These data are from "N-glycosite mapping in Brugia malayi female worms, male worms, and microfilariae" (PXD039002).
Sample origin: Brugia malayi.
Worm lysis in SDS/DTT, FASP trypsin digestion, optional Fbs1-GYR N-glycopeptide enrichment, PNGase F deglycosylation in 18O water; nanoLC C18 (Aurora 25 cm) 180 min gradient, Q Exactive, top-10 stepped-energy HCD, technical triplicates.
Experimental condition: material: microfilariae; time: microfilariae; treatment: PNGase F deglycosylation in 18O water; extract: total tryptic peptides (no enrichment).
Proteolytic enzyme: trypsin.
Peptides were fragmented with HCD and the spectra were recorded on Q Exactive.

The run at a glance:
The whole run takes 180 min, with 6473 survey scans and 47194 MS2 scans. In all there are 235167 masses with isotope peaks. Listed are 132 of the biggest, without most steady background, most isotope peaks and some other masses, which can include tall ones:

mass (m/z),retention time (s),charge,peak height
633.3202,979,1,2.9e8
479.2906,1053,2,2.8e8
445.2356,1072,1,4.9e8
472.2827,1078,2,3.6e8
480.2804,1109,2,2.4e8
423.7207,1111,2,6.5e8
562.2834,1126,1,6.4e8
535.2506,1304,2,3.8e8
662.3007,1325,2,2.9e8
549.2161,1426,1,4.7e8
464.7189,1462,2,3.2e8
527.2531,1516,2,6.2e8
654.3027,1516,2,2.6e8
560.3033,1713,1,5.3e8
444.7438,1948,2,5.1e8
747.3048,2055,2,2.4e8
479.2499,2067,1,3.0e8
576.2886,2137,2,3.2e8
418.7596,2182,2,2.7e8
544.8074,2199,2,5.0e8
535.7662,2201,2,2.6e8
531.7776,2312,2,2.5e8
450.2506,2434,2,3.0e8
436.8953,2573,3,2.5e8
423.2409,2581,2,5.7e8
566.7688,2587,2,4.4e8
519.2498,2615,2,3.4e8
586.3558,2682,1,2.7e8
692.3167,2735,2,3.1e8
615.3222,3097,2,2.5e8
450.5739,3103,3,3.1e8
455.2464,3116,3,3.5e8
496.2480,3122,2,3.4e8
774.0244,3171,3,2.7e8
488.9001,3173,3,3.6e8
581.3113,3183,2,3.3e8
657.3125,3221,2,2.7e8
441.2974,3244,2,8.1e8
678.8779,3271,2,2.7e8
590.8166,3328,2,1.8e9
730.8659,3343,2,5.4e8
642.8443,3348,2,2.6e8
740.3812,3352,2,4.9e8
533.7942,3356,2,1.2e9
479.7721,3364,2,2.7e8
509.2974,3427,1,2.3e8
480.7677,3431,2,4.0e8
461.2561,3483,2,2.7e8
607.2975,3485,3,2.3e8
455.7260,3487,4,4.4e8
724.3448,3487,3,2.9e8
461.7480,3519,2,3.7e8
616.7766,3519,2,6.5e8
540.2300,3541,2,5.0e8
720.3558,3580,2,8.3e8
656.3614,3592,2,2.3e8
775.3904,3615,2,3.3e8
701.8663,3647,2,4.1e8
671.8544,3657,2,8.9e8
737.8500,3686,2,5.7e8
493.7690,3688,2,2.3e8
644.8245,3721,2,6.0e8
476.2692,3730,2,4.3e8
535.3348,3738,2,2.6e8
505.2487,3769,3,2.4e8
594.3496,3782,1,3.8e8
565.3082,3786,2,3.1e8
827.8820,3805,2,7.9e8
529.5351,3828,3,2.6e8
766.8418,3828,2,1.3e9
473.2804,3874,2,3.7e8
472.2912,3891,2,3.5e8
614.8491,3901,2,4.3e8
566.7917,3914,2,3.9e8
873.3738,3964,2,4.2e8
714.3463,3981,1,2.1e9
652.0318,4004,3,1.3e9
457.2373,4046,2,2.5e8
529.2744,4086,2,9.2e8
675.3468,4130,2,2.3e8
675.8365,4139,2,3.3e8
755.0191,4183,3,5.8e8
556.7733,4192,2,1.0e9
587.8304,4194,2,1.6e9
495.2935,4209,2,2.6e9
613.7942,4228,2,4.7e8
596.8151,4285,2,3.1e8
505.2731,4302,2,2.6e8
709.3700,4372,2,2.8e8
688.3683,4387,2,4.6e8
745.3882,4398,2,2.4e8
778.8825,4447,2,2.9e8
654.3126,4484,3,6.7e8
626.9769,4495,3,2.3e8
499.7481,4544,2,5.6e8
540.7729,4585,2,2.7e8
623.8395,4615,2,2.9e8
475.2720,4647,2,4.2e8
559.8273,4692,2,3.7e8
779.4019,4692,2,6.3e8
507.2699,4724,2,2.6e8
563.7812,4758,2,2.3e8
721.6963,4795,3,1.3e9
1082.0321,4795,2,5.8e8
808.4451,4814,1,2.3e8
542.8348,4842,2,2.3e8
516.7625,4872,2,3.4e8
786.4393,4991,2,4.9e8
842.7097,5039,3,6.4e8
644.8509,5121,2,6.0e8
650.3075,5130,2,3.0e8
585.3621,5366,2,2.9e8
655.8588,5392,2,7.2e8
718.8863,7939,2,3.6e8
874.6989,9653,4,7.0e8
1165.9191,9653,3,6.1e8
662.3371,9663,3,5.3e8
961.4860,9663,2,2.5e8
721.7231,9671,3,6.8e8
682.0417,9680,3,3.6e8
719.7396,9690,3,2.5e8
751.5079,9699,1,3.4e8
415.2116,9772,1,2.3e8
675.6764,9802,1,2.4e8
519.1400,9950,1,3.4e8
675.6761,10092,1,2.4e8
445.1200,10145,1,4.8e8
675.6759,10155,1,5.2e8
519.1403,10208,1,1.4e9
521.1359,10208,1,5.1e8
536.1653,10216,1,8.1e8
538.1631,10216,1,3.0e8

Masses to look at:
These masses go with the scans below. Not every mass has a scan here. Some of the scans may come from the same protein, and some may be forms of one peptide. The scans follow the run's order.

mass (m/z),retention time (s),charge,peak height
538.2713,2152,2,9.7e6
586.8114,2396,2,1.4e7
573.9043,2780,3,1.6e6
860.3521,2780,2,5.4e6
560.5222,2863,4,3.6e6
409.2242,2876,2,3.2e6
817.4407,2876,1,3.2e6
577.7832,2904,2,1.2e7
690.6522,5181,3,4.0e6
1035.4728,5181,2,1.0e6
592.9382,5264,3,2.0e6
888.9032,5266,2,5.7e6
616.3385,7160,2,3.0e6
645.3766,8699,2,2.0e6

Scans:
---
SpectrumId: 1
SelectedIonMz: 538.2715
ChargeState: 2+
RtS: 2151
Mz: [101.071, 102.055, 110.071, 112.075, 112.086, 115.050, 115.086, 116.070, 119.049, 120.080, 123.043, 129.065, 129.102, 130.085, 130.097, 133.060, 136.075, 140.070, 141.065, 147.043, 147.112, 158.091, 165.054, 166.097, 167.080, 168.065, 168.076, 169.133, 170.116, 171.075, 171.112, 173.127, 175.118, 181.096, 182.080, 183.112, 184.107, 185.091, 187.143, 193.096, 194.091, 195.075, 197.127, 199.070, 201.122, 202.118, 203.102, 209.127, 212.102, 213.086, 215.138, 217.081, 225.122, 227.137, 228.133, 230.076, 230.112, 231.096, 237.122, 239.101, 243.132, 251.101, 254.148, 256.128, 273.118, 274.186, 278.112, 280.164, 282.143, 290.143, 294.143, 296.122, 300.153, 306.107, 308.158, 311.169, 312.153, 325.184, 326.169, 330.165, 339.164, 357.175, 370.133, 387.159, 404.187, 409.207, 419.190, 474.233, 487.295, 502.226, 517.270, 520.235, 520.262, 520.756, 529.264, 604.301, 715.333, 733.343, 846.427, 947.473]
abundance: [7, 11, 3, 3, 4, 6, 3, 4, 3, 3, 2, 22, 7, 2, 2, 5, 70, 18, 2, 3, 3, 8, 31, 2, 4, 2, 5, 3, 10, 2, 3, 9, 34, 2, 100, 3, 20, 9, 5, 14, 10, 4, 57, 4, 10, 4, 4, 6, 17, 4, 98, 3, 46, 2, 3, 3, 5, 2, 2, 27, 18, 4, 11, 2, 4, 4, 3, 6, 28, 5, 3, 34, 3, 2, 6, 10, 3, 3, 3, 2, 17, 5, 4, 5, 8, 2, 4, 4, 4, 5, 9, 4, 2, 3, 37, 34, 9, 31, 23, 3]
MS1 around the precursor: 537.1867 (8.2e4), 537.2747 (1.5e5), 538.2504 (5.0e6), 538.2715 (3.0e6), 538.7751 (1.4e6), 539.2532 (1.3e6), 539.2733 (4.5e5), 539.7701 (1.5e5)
Ion assignments: a(1) 101.071 | imm. E 102.055 | imm. R-17 112.086 | y(1)-17 158.091 | y(1) 175.118 | a(2) 202.118 | b(2)-18 212.102 | b(2)-17 213.086 | b(2) 230.112 | y(2)-17 273.118 | y(2) 290.143 | y(5)-17^2 294.143 | int IES-18 312.153 | b(3)-18 325.184 | b(3)-17 326.169 | int IES 330.165 | y(3)-17 387.159 | y(3) 404.187 | y(4) 517.270 | precursor-18^2 529.264 | y(5) 604.301 | y(6)-18 715.333 | y(6) 733.343 | y(7) 846.427 | y(8) 947.473
Top hit: QTIESLNDR
Match probability: 99%
Protein: Spectrin beta chain (Bma-unc-70, A0A1I9G2K0)

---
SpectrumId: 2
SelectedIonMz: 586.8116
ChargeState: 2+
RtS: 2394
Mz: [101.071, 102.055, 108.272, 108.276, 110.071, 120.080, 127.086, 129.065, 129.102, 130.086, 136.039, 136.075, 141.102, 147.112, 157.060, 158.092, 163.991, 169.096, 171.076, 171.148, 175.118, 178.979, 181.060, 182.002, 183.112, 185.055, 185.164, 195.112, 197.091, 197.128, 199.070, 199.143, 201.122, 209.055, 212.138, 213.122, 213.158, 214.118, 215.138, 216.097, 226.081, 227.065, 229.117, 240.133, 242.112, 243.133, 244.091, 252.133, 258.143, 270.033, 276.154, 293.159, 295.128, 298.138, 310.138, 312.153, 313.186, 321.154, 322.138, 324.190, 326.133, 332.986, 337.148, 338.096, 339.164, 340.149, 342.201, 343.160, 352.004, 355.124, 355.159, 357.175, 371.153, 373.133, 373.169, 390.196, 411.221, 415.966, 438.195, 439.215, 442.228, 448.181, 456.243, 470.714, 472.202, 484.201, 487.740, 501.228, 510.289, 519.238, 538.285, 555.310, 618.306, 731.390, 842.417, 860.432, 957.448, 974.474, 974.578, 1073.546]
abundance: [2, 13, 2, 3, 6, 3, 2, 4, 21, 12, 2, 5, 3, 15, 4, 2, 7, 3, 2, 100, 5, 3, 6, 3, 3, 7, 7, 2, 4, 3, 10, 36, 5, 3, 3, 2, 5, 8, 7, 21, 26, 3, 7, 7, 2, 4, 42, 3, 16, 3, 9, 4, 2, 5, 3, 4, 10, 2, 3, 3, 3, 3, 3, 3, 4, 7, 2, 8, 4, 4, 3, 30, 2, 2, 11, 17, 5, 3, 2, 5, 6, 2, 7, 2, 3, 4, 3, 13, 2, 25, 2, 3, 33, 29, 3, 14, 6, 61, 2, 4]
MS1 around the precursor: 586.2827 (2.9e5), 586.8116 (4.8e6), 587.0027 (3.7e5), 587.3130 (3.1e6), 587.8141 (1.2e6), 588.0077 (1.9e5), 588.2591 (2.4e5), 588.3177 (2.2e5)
Ion assignments: imm. E 102.055 | y(1)-18 129.102 | y(1)-17 130.086 | y(1) 147.112 | a(2) 171.148 | int LV-28 185.164 | b(2) 199.143 | int VE-28 201.122 | int LV 213.158 | int VN 214.118 | int EL-28 215.138 | int NE-28 216.097 | int NE-18 226.081 | int VE 229.117 | int EL 243.133 | int NE 244.091 | y(2)-18 258.143 | y(2) 276.154 | b(3) 313.186 | int ELV-18 324.190 | int NEL-18 339.164 | int ELV 342.201 | int VNE 343.160 | int ENE-18 355.124 | int NEL 357.175 | int ENE 373.133 | y(3)-17 373.169 | y(3) 390.196 | b(4) 442.228 | int VNEL 456.243 | int VENE 472.202 | y(8)^2 487.740 | y(4)-18 501.228 | y(4) 519.238 | b(5)-17 538.285 | b(5) 555.310 | y(5) 618.306 | y(6) 731.390 | y(7)-18 842.417 | y(7) 860.432 | y(8)-17 957.448 | y(8) 974.474 | y(9) 1073.546
Top hit: VVNELVENEK
Match probability: 99%
Protein: Spectrin beta chain (Bma-unc-70, A0A1I9G2K0)

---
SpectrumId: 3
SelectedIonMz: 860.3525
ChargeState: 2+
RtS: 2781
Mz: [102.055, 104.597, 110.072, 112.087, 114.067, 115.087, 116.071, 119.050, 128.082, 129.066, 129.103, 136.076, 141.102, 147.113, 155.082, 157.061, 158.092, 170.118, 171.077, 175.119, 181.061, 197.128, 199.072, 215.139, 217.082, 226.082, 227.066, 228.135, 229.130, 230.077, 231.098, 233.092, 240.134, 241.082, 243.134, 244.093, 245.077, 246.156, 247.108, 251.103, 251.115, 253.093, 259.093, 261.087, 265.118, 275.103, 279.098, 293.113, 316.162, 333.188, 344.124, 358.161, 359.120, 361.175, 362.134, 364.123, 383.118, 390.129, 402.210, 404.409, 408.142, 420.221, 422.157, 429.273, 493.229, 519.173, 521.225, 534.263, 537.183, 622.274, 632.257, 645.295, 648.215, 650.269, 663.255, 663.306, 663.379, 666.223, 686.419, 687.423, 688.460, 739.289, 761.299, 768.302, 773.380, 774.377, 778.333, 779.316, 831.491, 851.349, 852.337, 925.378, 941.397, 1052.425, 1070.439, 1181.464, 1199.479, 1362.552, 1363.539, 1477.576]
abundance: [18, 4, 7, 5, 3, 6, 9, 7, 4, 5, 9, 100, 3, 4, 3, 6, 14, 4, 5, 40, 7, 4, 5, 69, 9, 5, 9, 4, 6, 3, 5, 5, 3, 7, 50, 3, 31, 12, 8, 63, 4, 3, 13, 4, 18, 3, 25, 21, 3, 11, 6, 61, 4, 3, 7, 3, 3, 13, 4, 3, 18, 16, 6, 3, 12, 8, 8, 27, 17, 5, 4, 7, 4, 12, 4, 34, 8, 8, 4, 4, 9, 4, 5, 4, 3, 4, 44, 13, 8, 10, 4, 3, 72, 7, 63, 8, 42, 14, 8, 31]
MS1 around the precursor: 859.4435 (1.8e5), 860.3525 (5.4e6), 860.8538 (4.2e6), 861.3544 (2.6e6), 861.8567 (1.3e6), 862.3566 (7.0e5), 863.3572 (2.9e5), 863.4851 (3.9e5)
Ion assignments: imm. E 102.055 | imm. R-17 112.087 | imm. Y 136.076 | y(1)-17 158.092 | y(1) 175.119 | a(2) 215.139 | int ED-28 217.082 | int EN-18 226.082 | int ED-18 227.066 | y(2)-17 229.130 | int EE-28 231.098 | int EE-18 241.082 | b(2) 243.134 | int EN 244.093 | int ED 245.077 | y(2) 246.156 | int DY-28 251.103 | int EE 259.093 | int YE-28 265.118 | int YE-18 275.103 | int DY 279.098 | int YE 293.113 | y(3)-17 316.162 | y(3) 333.188 | b(3) 358.161 | int DEN 359.120 | int EDY-18 390.129 | y(4)-18 402.210 | int EDY 408.142 | y(4) 420.221 | int YEE 422.157 | a(4) 493.229 | b(4) 521.225 | y(5) 534.263 | int EDYE 537.183 | a(5) 622.274 | b(5)-18 632.257 | y(6)-18 645.295 | b(5) 650.269 | y(6) 663.306 | y(12)^2 739.289 | b(6)-18 761.299 | y(7) 778.333 | b(6) 779.316 | precursor-18^2 851.349 | y(8) 941.397 | y(9)-18 1052.425 | y(9) 1070.439 | y(10)-18 1181.464 | y(10) 1199.479 | y(11) 1362.552 | y(12) 1477.576
Top hit: IEDYEEYDENSSAR
Match probability: 99%
Protein: Spectrin beta chain (Bma-unc-70, A0A1I9G2K0)

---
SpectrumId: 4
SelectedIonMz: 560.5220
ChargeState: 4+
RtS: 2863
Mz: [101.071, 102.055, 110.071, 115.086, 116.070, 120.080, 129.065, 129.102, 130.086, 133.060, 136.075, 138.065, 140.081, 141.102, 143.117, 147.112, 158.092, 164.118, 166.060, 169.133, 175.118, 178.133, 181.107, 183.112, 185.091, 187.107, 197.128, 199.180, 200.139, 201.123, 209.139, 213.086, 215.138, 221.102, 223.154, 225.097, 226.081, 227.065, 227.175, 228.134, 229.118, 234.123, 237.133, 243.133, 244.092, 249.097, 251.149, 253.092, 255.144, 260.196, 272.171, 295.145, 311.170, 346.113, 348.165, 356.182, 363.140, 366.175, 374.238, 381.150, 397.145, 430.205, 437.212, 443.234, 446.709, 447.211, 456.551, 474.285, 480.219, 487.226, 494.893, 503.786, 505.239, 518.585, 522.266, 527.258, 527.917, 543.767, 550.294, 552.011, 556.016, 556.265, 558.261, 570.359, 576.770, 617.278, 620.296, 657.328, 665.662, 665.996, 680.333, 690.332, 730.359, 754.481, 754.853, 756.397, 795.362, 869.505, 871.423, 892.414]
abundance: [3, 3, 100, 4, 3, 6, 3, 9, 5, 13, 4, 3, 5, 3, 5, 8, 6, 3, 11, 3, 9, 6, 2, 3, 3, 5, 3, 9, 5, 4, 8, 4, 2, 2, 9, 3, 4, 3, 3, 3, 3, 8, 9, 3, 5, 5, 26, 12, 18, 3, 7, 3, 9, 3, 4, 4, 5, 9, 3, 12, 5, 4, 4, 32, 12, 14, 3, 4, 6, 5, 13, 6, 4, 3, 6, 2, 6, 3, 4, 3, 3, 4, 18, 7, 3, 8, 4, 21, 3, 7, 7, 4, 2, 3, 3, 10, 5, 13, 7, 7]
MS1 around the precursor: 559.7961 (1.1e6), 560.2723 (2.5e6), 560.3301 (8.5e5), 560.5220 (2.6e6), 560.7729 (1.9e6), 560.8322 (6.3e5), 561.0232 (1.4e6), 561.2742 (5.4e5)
Ion assignments: imm. Q 101.071 | imm. E 102.055 | imm. H 110.071 | y(1)-17 158.092 | y(1) 175.118 | int NL-28 200.139 | int HV-28 209.139 | int LE-28 215.138 | int HL-28 223.154 | int SH 225.097 | b(2)-18 226.081 | b(2)-17 227.065 | int NL 228.134 | int HV 237.133 | int LE 243.133 | b(2) 244.092 | int HL 251.149 | int HD 253.092 | y(2)-17 255.144 | y(2) 272.171 | b(3)-18 363.140 | b(3) 381.150 | int GSHD 397.145 | b(7)^2 430.205 | y(4) 443.234 | b(12)^3 456.551 | b(4) 480.219 | b(8)^2 487.226 | b(13)^3 494.893 | b(14)^3 527.917 | b(9)^2 543.767 | precursor-17^4 556.016 | precursor-17^4 iso1 556.265 | y(5) 558.261 | y(11)^2 576.770 | b(5) 617.278 | y(6) 657.328 | y(18)^3 665.662 | y(18)^3 iso1 665.996 | y(13)^2 690.332 | b(6) 730.359 | y(14)^2 754.853 | y(7) 756.397 | y(8) 871.423
Top hit: DQHVHLENLGSHDVVDGNPR with an M+1 precursor
Match probability: 99%
Protein: Spectrin beta chain (Bma-unc-70, A0A1I9G2K0)

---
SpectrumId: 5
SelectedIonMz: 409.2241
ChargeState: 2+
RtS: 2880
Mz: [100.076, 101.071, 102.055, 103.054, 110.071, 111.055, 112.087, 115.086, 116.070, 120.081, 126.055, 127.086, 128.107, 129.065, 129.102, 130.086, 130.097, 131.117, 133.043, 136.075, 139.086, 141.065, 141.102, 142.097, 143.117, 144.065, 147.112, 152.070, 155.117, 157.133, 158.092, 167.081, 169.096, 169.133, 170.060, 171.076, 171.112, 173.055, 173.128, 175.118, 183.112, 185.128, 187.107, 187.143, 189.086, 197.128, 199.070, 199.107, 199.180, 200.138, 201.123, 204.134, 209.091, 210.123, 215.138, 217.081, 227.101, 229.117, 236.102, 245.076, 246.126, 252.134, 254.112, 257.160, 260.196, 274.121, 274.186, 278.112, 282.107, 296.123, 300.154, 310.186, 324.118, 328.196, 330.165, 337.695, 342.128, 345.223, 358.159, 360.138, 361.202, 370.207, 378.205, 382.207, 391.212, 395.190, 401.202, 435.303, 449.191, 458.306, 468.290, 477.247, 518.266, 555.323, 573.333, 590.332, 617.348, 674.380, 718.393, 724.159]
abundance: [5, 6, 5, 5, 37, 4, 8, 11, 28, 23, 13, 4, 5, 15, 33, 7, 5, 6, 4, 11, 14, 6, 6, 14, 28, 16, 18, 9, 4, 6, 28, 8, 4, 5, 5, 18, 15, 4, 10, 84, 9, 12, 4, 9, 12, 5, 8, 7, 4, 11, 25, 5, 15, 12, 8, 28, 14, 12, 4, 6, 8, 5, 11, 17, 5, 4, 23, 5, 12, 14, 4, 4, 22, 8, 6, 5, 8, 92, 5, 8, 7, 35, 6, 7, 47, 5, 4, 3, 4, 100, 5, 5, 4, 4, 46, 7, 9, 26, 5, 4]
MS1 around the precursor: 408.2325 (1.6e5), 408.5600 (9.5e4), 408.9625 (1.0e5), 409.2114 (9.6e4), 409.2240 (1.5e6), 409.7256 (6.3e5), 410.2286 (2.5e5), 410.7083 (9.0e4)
Ion assignments: imm. R-17 112.087 | a(1) 116.070 | b(1) 144.065 | y(1)-17 158.092 | y(1) 175.118 | b(2)-18 227.101 | y(2)-17 257.160 | y(2) 274.186 | int DIA 300.154 | y(3)-17 328.196 | int TDI 330.165 | y(6)^2 337.695 | b(3)-18 342.128 | y(3) 345.223 | b(3) 360.138 | int TDIA 401.202 | y(4) 458.306 | y(5)-18 555.323 | y(5) 573.333 | y(6) 674.380
Top hit: (+42.01)-TTDIAVR
Match probability: 99%
Protein: Spectrin beta chain (Bma-unc-70, A0A1I9G2K0)

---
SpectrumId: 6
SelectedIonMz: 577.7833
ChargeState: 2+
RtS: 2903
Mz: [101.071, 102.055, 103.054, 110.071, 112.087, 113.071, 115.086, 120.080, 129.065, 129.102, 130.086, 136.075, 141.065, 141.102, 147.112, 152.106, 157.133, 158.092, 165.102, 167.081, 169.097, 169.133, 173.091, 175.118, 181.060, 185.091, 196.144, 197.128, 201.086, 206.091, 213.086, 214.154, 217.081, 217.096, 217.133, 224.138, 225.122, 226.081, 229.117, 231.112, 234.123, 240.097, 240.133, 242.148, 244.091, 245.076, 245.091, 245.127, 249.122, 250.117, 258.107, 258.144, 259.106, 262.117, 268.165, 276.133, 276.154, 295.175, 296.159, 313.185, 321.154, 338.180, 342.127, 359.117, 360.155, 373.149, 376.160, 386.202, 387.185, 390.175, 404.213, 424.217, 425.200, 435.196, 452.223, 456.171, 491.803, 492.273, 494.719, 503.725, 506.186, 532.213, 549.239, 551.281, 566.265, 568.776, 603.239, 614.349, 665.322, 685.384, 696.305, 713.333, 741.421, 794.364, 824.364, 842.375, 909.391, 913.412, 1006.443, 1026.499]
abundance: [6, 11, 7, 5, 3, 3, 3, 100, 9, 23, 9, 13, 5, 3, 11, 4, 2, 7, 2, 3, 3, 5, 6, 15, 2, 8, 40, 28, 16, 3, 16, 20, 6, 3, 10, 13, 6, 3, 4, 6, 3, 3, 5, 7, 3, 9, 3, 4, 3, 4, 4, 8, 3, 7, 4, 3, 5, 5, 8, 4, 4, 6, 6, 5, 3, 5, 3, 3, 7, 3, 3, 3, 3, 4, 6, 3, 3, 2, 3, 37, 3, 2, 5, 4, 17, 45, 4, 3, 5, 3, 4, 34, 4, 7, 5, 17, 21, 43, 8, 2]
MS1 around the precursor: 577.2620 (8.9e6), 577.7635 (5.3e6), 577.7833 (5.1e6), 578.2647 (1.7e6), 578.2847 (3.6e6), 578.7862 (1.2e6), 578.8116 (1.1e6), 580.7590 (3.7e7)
Ion assignments: a(1) 101.071 | imm. E 102.055 | imm. R-17 112.087 | imm. F 120.080 | imm. Y 136.075 | y(1)-17 158.092 | int AE-28 173.091 | y(1) 175.118 | int AE 201.086 | a(2) 214.154 | b(2)-18 224.138 | b(2)-17 225.122 | int FN-28 234.123 | b(2) 242.148 | int FN 262.117 | b(3)-18 295.175 | b(3)-17 296.159 | b(3) 313.185 | y(2)-17 321.154 | y(2) 338.180 | int FNN 376.160 | b(4)-18 424.217 | b(4)-17 425.200 | y(3)-17 435.196 | y(3) 452.223 | y(4)-17 549.239 | y(4) 566.265 | precursor-18^2 568.776 | y(5)-17 696.305 | y(5) 713.333 | y(6)-18 824.364 | y(6) 842.375 | y(7) 913.412 | y(8) 1026.499
Top hit: QLAEFNNYR
Match probability: 99%
Protein: Spectrin beta chain (Bma-unc-70, A0A1I9G2K0)
Probably co-isolated: FPDENFQEK, 2+, precursor 577.26. Ions: y(1) 147.112 | b(2) 245.127 | y(2) 276.154 | b(3) 360.155 | y(3) 404.213 | y(4) 551.281 | b(5) 603.239 | y(5) 665.322 | y(6) 794.364 | y(7) 909.391 | y(8) 1006.443

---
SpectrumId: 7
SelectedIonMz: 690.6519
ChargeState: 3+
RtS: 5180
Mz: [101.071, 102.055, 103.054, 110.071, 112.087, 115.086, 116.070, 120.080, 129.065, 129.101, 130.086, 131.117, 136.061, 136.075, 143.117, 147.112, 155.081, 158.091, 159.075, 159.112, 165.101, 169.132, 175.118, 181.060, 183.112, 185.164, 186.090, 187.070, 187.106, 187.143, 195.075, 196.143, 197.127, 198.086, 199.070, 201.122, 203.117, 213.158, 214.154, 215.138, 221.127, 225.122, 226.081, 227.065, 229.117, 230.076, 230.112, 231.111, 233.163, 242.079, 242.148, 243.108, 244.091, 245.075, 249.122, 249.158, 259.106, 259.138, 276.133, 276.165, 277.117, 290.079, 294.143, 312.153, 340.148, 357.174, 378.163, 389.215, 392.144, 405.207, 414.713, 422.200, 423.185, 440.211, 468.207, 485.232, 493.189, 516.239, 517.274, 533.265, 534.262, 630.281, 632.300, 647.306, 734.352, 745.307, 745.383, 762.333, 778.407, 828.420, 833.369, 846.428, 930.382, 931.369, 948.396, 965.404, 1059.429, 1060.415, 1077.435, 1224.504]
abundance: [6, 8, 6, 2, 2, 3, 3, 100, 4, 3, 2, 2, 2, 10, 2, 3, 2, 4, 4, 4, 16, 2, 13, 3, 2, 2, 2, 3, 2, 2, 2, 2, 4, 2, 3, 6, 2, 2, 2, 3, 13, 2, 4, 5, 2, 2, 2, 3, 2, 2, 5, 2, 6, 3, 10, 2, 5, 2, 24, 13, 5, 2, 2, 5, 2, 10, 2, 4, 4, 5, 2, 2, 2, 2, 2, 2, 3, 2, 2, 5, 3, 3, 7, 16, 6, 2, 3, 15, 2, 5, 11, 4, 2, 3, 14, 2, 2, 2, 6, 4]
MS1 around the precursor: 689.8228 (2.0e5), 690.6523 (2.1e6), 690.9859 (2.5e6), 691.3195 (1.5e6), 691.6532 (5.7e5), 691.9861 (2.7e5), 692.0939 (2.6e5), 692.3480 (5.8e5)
Ion assignments: imm. Q 101.071 | imm. E 102.055 | imm. R-17 112.087 | imm. F 120.080 | y(1)-17 158.091 | int DA-28 159.075 | y(1) 175.118 | int DA 187.070 | int IT-28 187.143 | int IT-18 197.127 | int DI-28 201.122 | int QI-28 214.154 | int IT 215.138 | int TF-28 221.127 | int ED-18 227.065 | int DI 229.117 | int DN 230.076 | int TF-18 231.111 | int QI 242.148 | int NQ 243.108 | int QD 244.091 | int ED 245.075 | int TF 249.122 | b(2)-17 259.106 | y(2)-17 259.138 | b(2) 276.133 | y(2) 276.165 | int FE 277.117 | int IQD 357.174 | int TFE 378.163 | b(3) 389.215 | int FED 392.144 | y(3) 405.207 | int QIQD 485.232 | int TFED 493.189 | y(4)-17 516.239 | b(4) 517.274 | y(4) 533.265 | y(5)-17 630.281 | b(5) 632.300 | y(5) 647.306 | y(6)-17 745.307 | b(6) 745.383 | y(6) 762.333 | b(7)-18 828.420 | y(7) 833.369 | b(7) 846.428 | y(8)-18 930.382 | y(8)-17 931.369 | y(8) 948.396 | y(9)-18 1059.429 | y(9)-17 1060.415 | y(9) 1077.435 | y(10) 1224.504
Top hit: FQIQDITFEDADNQETR
Match probability: 99%
Protein: Spectrin beta chain (Bma-unc-70, A0A1I9G2K0)

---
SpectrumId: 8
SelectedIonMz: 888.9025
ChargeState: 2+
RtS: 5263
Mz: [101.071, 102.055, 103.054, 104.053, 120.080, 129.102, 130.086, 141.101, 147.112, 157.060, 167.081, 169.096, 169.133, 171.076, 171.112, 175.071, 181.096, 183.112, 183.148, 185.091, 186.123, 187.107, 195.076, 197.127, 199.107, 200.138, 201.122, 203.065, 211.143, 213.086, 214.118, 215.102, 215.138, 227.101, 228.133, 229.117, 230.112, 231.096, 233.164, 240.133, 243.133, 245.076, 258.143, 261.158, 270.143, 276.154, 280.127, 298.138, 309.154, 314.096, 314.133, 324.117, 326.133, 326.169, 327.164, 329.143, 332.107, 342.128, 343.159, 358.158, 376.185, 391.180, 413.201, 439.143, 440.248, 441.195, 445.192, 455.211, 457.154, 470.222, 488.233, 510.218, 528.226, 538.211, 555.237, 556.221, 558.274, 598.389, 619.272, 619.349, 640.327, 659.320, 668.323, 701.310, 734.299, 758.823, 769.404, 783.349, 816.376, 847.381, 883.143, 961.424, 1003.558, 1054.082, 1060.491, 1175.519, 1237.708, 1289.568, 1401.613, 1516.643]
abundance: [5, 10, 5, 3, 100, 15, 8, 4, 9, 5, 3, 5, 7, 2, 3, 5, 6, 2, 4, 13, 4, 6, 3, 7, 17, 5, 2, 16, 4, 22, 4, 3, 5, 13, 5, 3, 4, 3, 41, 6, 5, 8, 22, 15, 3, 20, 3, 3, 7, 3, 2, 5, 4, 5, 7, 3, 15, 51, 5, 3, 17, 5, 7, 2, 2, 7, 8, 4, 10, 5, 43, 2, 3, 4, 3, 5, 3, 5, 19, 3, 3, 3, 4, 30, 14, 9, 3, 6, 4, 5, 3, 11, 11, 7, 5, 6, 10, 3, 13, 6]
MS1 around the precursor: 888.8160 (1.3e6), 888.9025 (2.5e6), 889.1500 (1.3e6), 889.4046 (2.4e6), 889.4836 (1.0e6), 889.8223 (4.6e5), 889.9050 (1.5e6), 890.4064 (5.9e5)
Ion assignments: imm. E 102.055 | imm. M 104.053 | imm. F 120.080 | y(1)-18 129.102 | y(1)-17 130.086 | y(1) 147.112 | int DP-28 185.091 | int VN-28 186.123 | int DV-28 187.107 | int PE-28 199.107 | int NI-28 200.138 | int LD-28 201.122 | int DP 213.086 | int VN 214.118 | int DV 215.102 | int PE 227.101 | int NI 228.133 | int LD 229.117 | a(2) 233.164 | int ED 245.076 | y(2)-18 258.143 | b(2) 261.158 | y(2) 276.154 | int DPE-18 324.117 | int LDP 326.169 | int DVN 329.143 | int DPE 342.128 | int NID 343.159 | b(3) 376.185 | y(3) 391.180 | int PEDV 441.195 | int LDPE 455.211 | int DPED 457.154 | y(4)-18 470.222 | y(4) 488.233 | int PEDVN 555.237 | y(5) 619.272 | int PEDVNI 668.323 | y(12)^2 701.310 | y(6) 734.299 | y(13)^2 758.823 | b(7) 816.376 | y(7) 847.381 | y(8) 961.424 | y(9) 1060.491 | y(10) 1175.519 | b(11) 1289.568 | y(12) 1401.613 | y(13) 1516.643
Top hit: FLDPEDVNIDMPDEK
Match probability: 99%
Protein: Spectrin beta chain (Bma-unc-70, A0A1I9G2K0)

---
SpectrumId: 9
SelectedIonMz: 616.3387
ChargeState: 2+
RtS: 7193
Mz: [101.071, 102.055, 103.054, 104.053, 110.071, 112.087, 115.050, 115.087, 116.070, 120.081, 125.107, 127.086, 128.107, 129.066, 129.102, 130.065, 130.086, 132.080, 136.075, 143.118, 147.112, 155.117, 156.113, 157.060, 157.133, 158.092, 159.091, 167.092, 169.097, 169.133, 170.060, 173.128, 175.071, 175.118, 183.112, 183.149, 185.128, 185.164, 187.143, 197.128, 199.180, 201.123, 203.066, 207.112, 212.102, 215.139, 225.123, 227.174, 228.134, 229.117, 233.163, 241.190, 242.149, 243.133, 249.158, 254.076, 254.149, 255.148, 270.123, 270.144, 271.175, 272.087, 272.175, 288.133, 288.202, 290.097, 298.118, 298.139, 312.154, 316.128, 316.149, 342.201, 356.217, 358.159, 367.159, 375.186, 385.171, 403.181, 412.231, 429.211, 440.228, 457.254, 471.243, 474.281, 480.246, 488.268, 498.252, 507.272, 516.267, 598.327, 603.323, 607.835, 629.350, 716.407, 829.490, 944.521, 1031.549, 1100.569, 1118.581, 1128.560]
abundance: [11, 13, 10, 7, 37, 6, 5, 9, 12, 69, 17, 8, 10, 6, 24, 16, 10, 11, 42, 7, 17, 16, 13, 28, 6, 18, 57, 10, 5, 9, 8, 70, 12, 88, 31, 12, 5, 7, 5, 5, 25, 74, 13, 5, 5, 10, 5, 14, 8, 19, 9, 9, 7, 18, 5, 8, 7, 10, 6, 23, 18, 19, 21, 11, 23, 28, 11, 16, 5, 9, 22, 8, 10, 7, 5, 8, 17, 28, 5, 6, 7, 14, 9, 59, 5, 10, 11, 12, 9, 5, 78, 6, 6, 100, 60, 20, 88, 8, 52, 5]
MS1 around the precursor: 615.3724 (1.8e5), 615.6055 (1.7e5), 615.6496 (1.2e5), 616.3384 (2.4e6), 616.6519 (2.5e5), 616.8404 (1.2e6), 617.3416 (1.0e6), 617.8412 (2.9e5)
Ion assignments: imm. E 102.055 | imm. R-17 112.087 | int SS-18 157.060 | y(1)-17 158.092 | imm. W 159.091 | a(2) 173.128 | int SS 175.071 | y(1) 175.118 | b(2)-18 183.112 | int LL-28 199.180 | b(2) 201.123 | int SD 203.066 | int LE-28 215.139 | int LE-18 225.123 | int LL 227.174 | int DL 229.117 | int LE 243.133 | b(3)-18 270.144 | y(2)-17 271.175 | int SSD-18 272.087 | int EW-28 288.133 | y(2) 288.202 | int SSD 290.097 | int EW-18 298.118 | int SDL-18 298.139 | int EW 316.128 | int SDL 316.149 | int DLL 342.201 | int LLE 356.217 | a(4) 375.186 | b(4)-18 385.171 | b(4) 403.181 | int LEW 429.211 | y(3)-17 457.254 | int DLLE 471.243 | y(3) 474.281 | a(5) 488.268 | b(5)-18 498.252 | y(8)-18^2 507.272 | b(5) 516.267 | y(4) 603.323 | b(6) 629.350 | y(5) 716.407 | y(6) 829.490 | y(7) 944.521 | y(8) 1031.549 | y(9)-18 1100.569 | y(9) 1118.581
Top hit: LSSDLLEWIR
Match probability: 99%
Protein: Spectrin beta chain (Bma-unc-70, A0A1I9G2K0)

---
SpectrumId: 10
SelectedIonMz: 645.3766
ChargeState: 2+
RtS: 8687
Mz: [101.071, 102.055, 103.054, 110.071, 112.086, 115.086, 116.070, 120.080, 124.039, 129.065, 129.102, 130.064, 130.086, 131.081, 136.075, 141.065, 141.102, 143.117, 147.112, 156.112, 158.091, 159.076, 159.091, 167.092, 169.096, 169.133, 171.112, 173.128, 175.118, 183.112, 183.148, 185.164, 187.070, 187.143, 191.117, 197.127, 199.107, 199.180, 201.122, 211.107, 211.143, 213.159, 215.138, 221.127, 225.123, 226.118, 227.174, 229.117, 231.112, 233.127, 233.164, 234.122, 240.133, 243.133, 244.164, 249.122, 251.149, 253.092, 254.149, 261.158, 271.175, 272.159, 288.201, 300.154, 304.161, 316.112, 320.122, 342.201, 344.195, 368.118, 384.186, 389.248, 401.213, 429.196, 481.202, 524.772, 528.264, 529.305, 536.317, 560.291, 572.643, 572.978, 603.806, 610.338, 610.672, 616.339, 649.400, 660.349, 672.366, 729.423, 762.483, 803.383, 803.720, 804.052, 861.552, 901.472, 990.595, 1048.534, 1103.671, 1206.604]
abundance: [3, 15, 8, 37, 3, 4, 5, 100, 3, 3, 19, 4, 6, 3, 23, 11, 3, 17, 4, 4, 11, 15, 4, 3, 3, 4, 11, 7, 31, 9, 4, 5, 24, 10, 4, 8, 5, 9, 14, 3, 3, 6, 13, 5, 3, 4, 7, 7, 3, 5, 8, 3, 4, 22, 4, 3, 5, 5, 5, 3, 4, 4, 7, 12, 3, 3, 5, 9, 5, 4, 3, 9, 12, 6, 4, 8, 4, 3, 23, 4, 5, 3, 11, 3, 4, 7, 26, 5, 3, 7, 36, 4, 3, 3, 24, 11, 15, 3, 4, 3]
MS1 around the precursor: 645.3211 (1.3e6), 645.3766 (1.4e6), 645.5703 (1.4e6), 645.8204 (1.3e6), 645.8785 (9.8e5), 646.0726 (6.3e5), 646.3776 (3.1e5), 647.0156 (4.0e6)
Ion assignments: imm. E 102.055 | imm. R-17 112.086 | imm. F 120.080 | y(1)-17 158.091 | a(2) 159.076 | y(1) 175.118 | b(2) 187.070 | y(2)-17 271.175 | a(3) 272.159 | y(2) 288.201 | b(3) 300.154 | int LEV 342.201 | y(3) 389.248 | b(4) 429.196 | b(5) 528.264 | y(4) 536.317 | y(5) 649.400 | y(6) 762.483 | y(7) 861.552 | y(8) 990.595 | y(9) 1103.671
Top hit: GELEVLLFTIR
Match probability: 99%
Protein: Spectrin beta chain (Bma-unc-70, A0A1I9G2K0)

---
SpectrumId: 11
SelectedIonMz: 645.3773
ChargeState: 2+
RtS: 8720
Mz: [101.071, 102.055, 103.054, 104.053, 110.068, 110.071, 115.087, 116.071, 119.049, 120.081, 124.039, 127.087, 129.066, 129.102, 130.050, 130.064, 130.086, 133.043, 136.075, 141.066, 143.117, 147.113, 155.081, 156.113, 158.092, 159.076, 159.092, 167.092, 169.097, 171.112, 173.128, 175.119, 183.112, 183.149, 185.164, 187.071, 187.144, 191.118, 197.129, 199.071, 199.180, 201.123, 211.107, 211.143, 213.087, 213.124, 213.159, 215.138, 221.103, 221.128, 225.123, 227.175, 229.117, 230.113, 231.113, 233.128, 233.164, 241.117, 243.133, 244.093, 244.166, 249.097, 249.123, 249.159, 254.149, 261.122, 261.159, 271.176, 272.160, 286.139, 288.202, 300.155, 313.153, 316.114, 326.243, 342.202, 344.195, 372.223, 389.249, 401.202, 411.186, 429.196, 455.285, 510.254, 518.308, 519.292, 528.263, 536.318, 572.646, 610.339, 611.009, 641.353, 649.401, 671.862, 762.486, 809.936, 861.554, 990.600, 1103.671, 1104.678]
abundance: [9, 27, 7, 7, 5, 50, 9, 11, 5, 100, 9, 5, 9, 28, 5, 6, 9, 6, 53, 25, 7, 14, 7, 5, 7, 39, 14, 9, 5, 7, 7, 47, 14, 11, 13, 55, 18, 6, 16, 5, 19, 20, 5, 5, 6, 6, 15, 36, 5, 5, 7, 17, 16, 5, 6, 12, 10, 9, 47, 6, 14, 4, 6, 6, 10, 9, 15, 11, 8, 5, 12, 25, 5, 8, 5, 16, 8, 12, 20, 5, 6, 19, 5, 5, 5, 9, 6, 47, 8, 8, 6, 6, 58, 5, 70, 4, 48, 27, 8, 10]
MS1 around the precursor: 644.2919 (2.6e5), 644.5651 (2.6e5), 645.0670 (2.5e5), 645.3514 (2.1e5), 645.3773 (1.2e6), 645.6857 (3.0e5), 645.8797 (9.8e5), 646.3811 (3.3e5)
Same precursor as scan 10. Recurring here: that scan's y(2), y(3), y(4), y(5), y(6), y(7), y(8) and y(9).
Ion assignments: imm. E 102.055 | imm. F 120.081 | y(1)-17 158.092 | a(2) 159.076 | y(1) 175.119 | int VL-28 185.164 | b(2) 187.071 | int TI-28 187.144 | int TI-18 197.129 | int LL-28 199.180 | int EV-28 201.123 | int EV-18 211.107 | int VL 213.159 | int TI 215.138 | int FT-28 221.128 | int EL-18 225.123 | int LL 227.175 | int EV 229.117 | int FT-18 231.113 | int LF-28 233.164 | int EL 243.133 | int FT 249.123 | int LF 261.159 | y(2)-17 271.176 | a(3) 272.160 | y(2) 288.202 | b(3) 300.155 | int VLL 326.243 | int LEV 342.202 | y(3)-17 372.223 | y(3) 389.249 | a(4) 401.202 | b(4)-18 411.186 | b(4) 429.196 | int LEVL 455.285 | b(5)-18 510.254 | y(4)-18 518.308 | y(4)-17 519.292 | b(5) 528.263 | y(4) 536.318 | b(6) 641.353 | y(5) 649.401 | y(6) 762.486 | y(7) 861.554 | y(8) 990.600 | y(9) 1103.671 | y(9) iso1 1104.678
Top hit: GELEVLLFTIR
Match probability: 99%
Protein: Spectrin beta chain (Bma-unc-70, A0A1I9G2K0)

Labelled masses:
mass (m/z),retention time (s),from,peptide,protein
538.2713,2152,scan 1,QTIESLNDR,Bma-unc-70
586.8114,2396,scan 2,VVNELVENEK,Bma-unc-70
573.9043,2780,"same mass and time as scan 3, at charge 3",IEDYEEYDENSSAR,Bma-unc-70
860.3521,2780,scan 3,IEDYEEYDENSSAR,Bma-unc-70
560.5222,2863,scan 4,DQHVHLENLGSHDVVDGNPR with an M+1 precursor,Bma-unc-70
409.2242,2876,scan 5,(+42.01)-TTDIAVR,Bma-unc-70
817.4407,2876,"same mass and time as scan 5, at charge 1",(+42.01)-TTDIAVR,Bma-unc-70
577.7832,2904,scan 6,QLAEFNNYR,Bma-unc-70
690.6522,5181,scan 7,FQIQDITFEDADNQETR,Bma-unc-70
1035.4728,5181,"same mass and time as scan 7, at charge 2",FQIQDITFEDADNQETR,Bma-unc-70
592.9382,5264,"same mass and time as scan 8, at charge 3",FLDPEDVNIDMPDEK,Bma-unc-70
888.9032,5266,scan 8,FLDPEDVNIDMPDEK,Bma-unc-70
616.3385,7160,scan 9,LSSDLLEWIR,Bma-unc-70
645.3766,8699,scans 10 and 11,GELEVLLFTIR,Bma-unc-70

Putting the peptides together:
- Scans 1, 2, 3, 4, 5, 6, 7, 8, 9, 10 and 11: 10 peptides of Spectrin beta chain (Bma-unc-70, A0A1I9G2K0). These scans cover residues 61-67, 75-88, 175-194, 207-223, 300-314, 343-352, 360-378, 390-398 and 410-420 of its 2416 residues.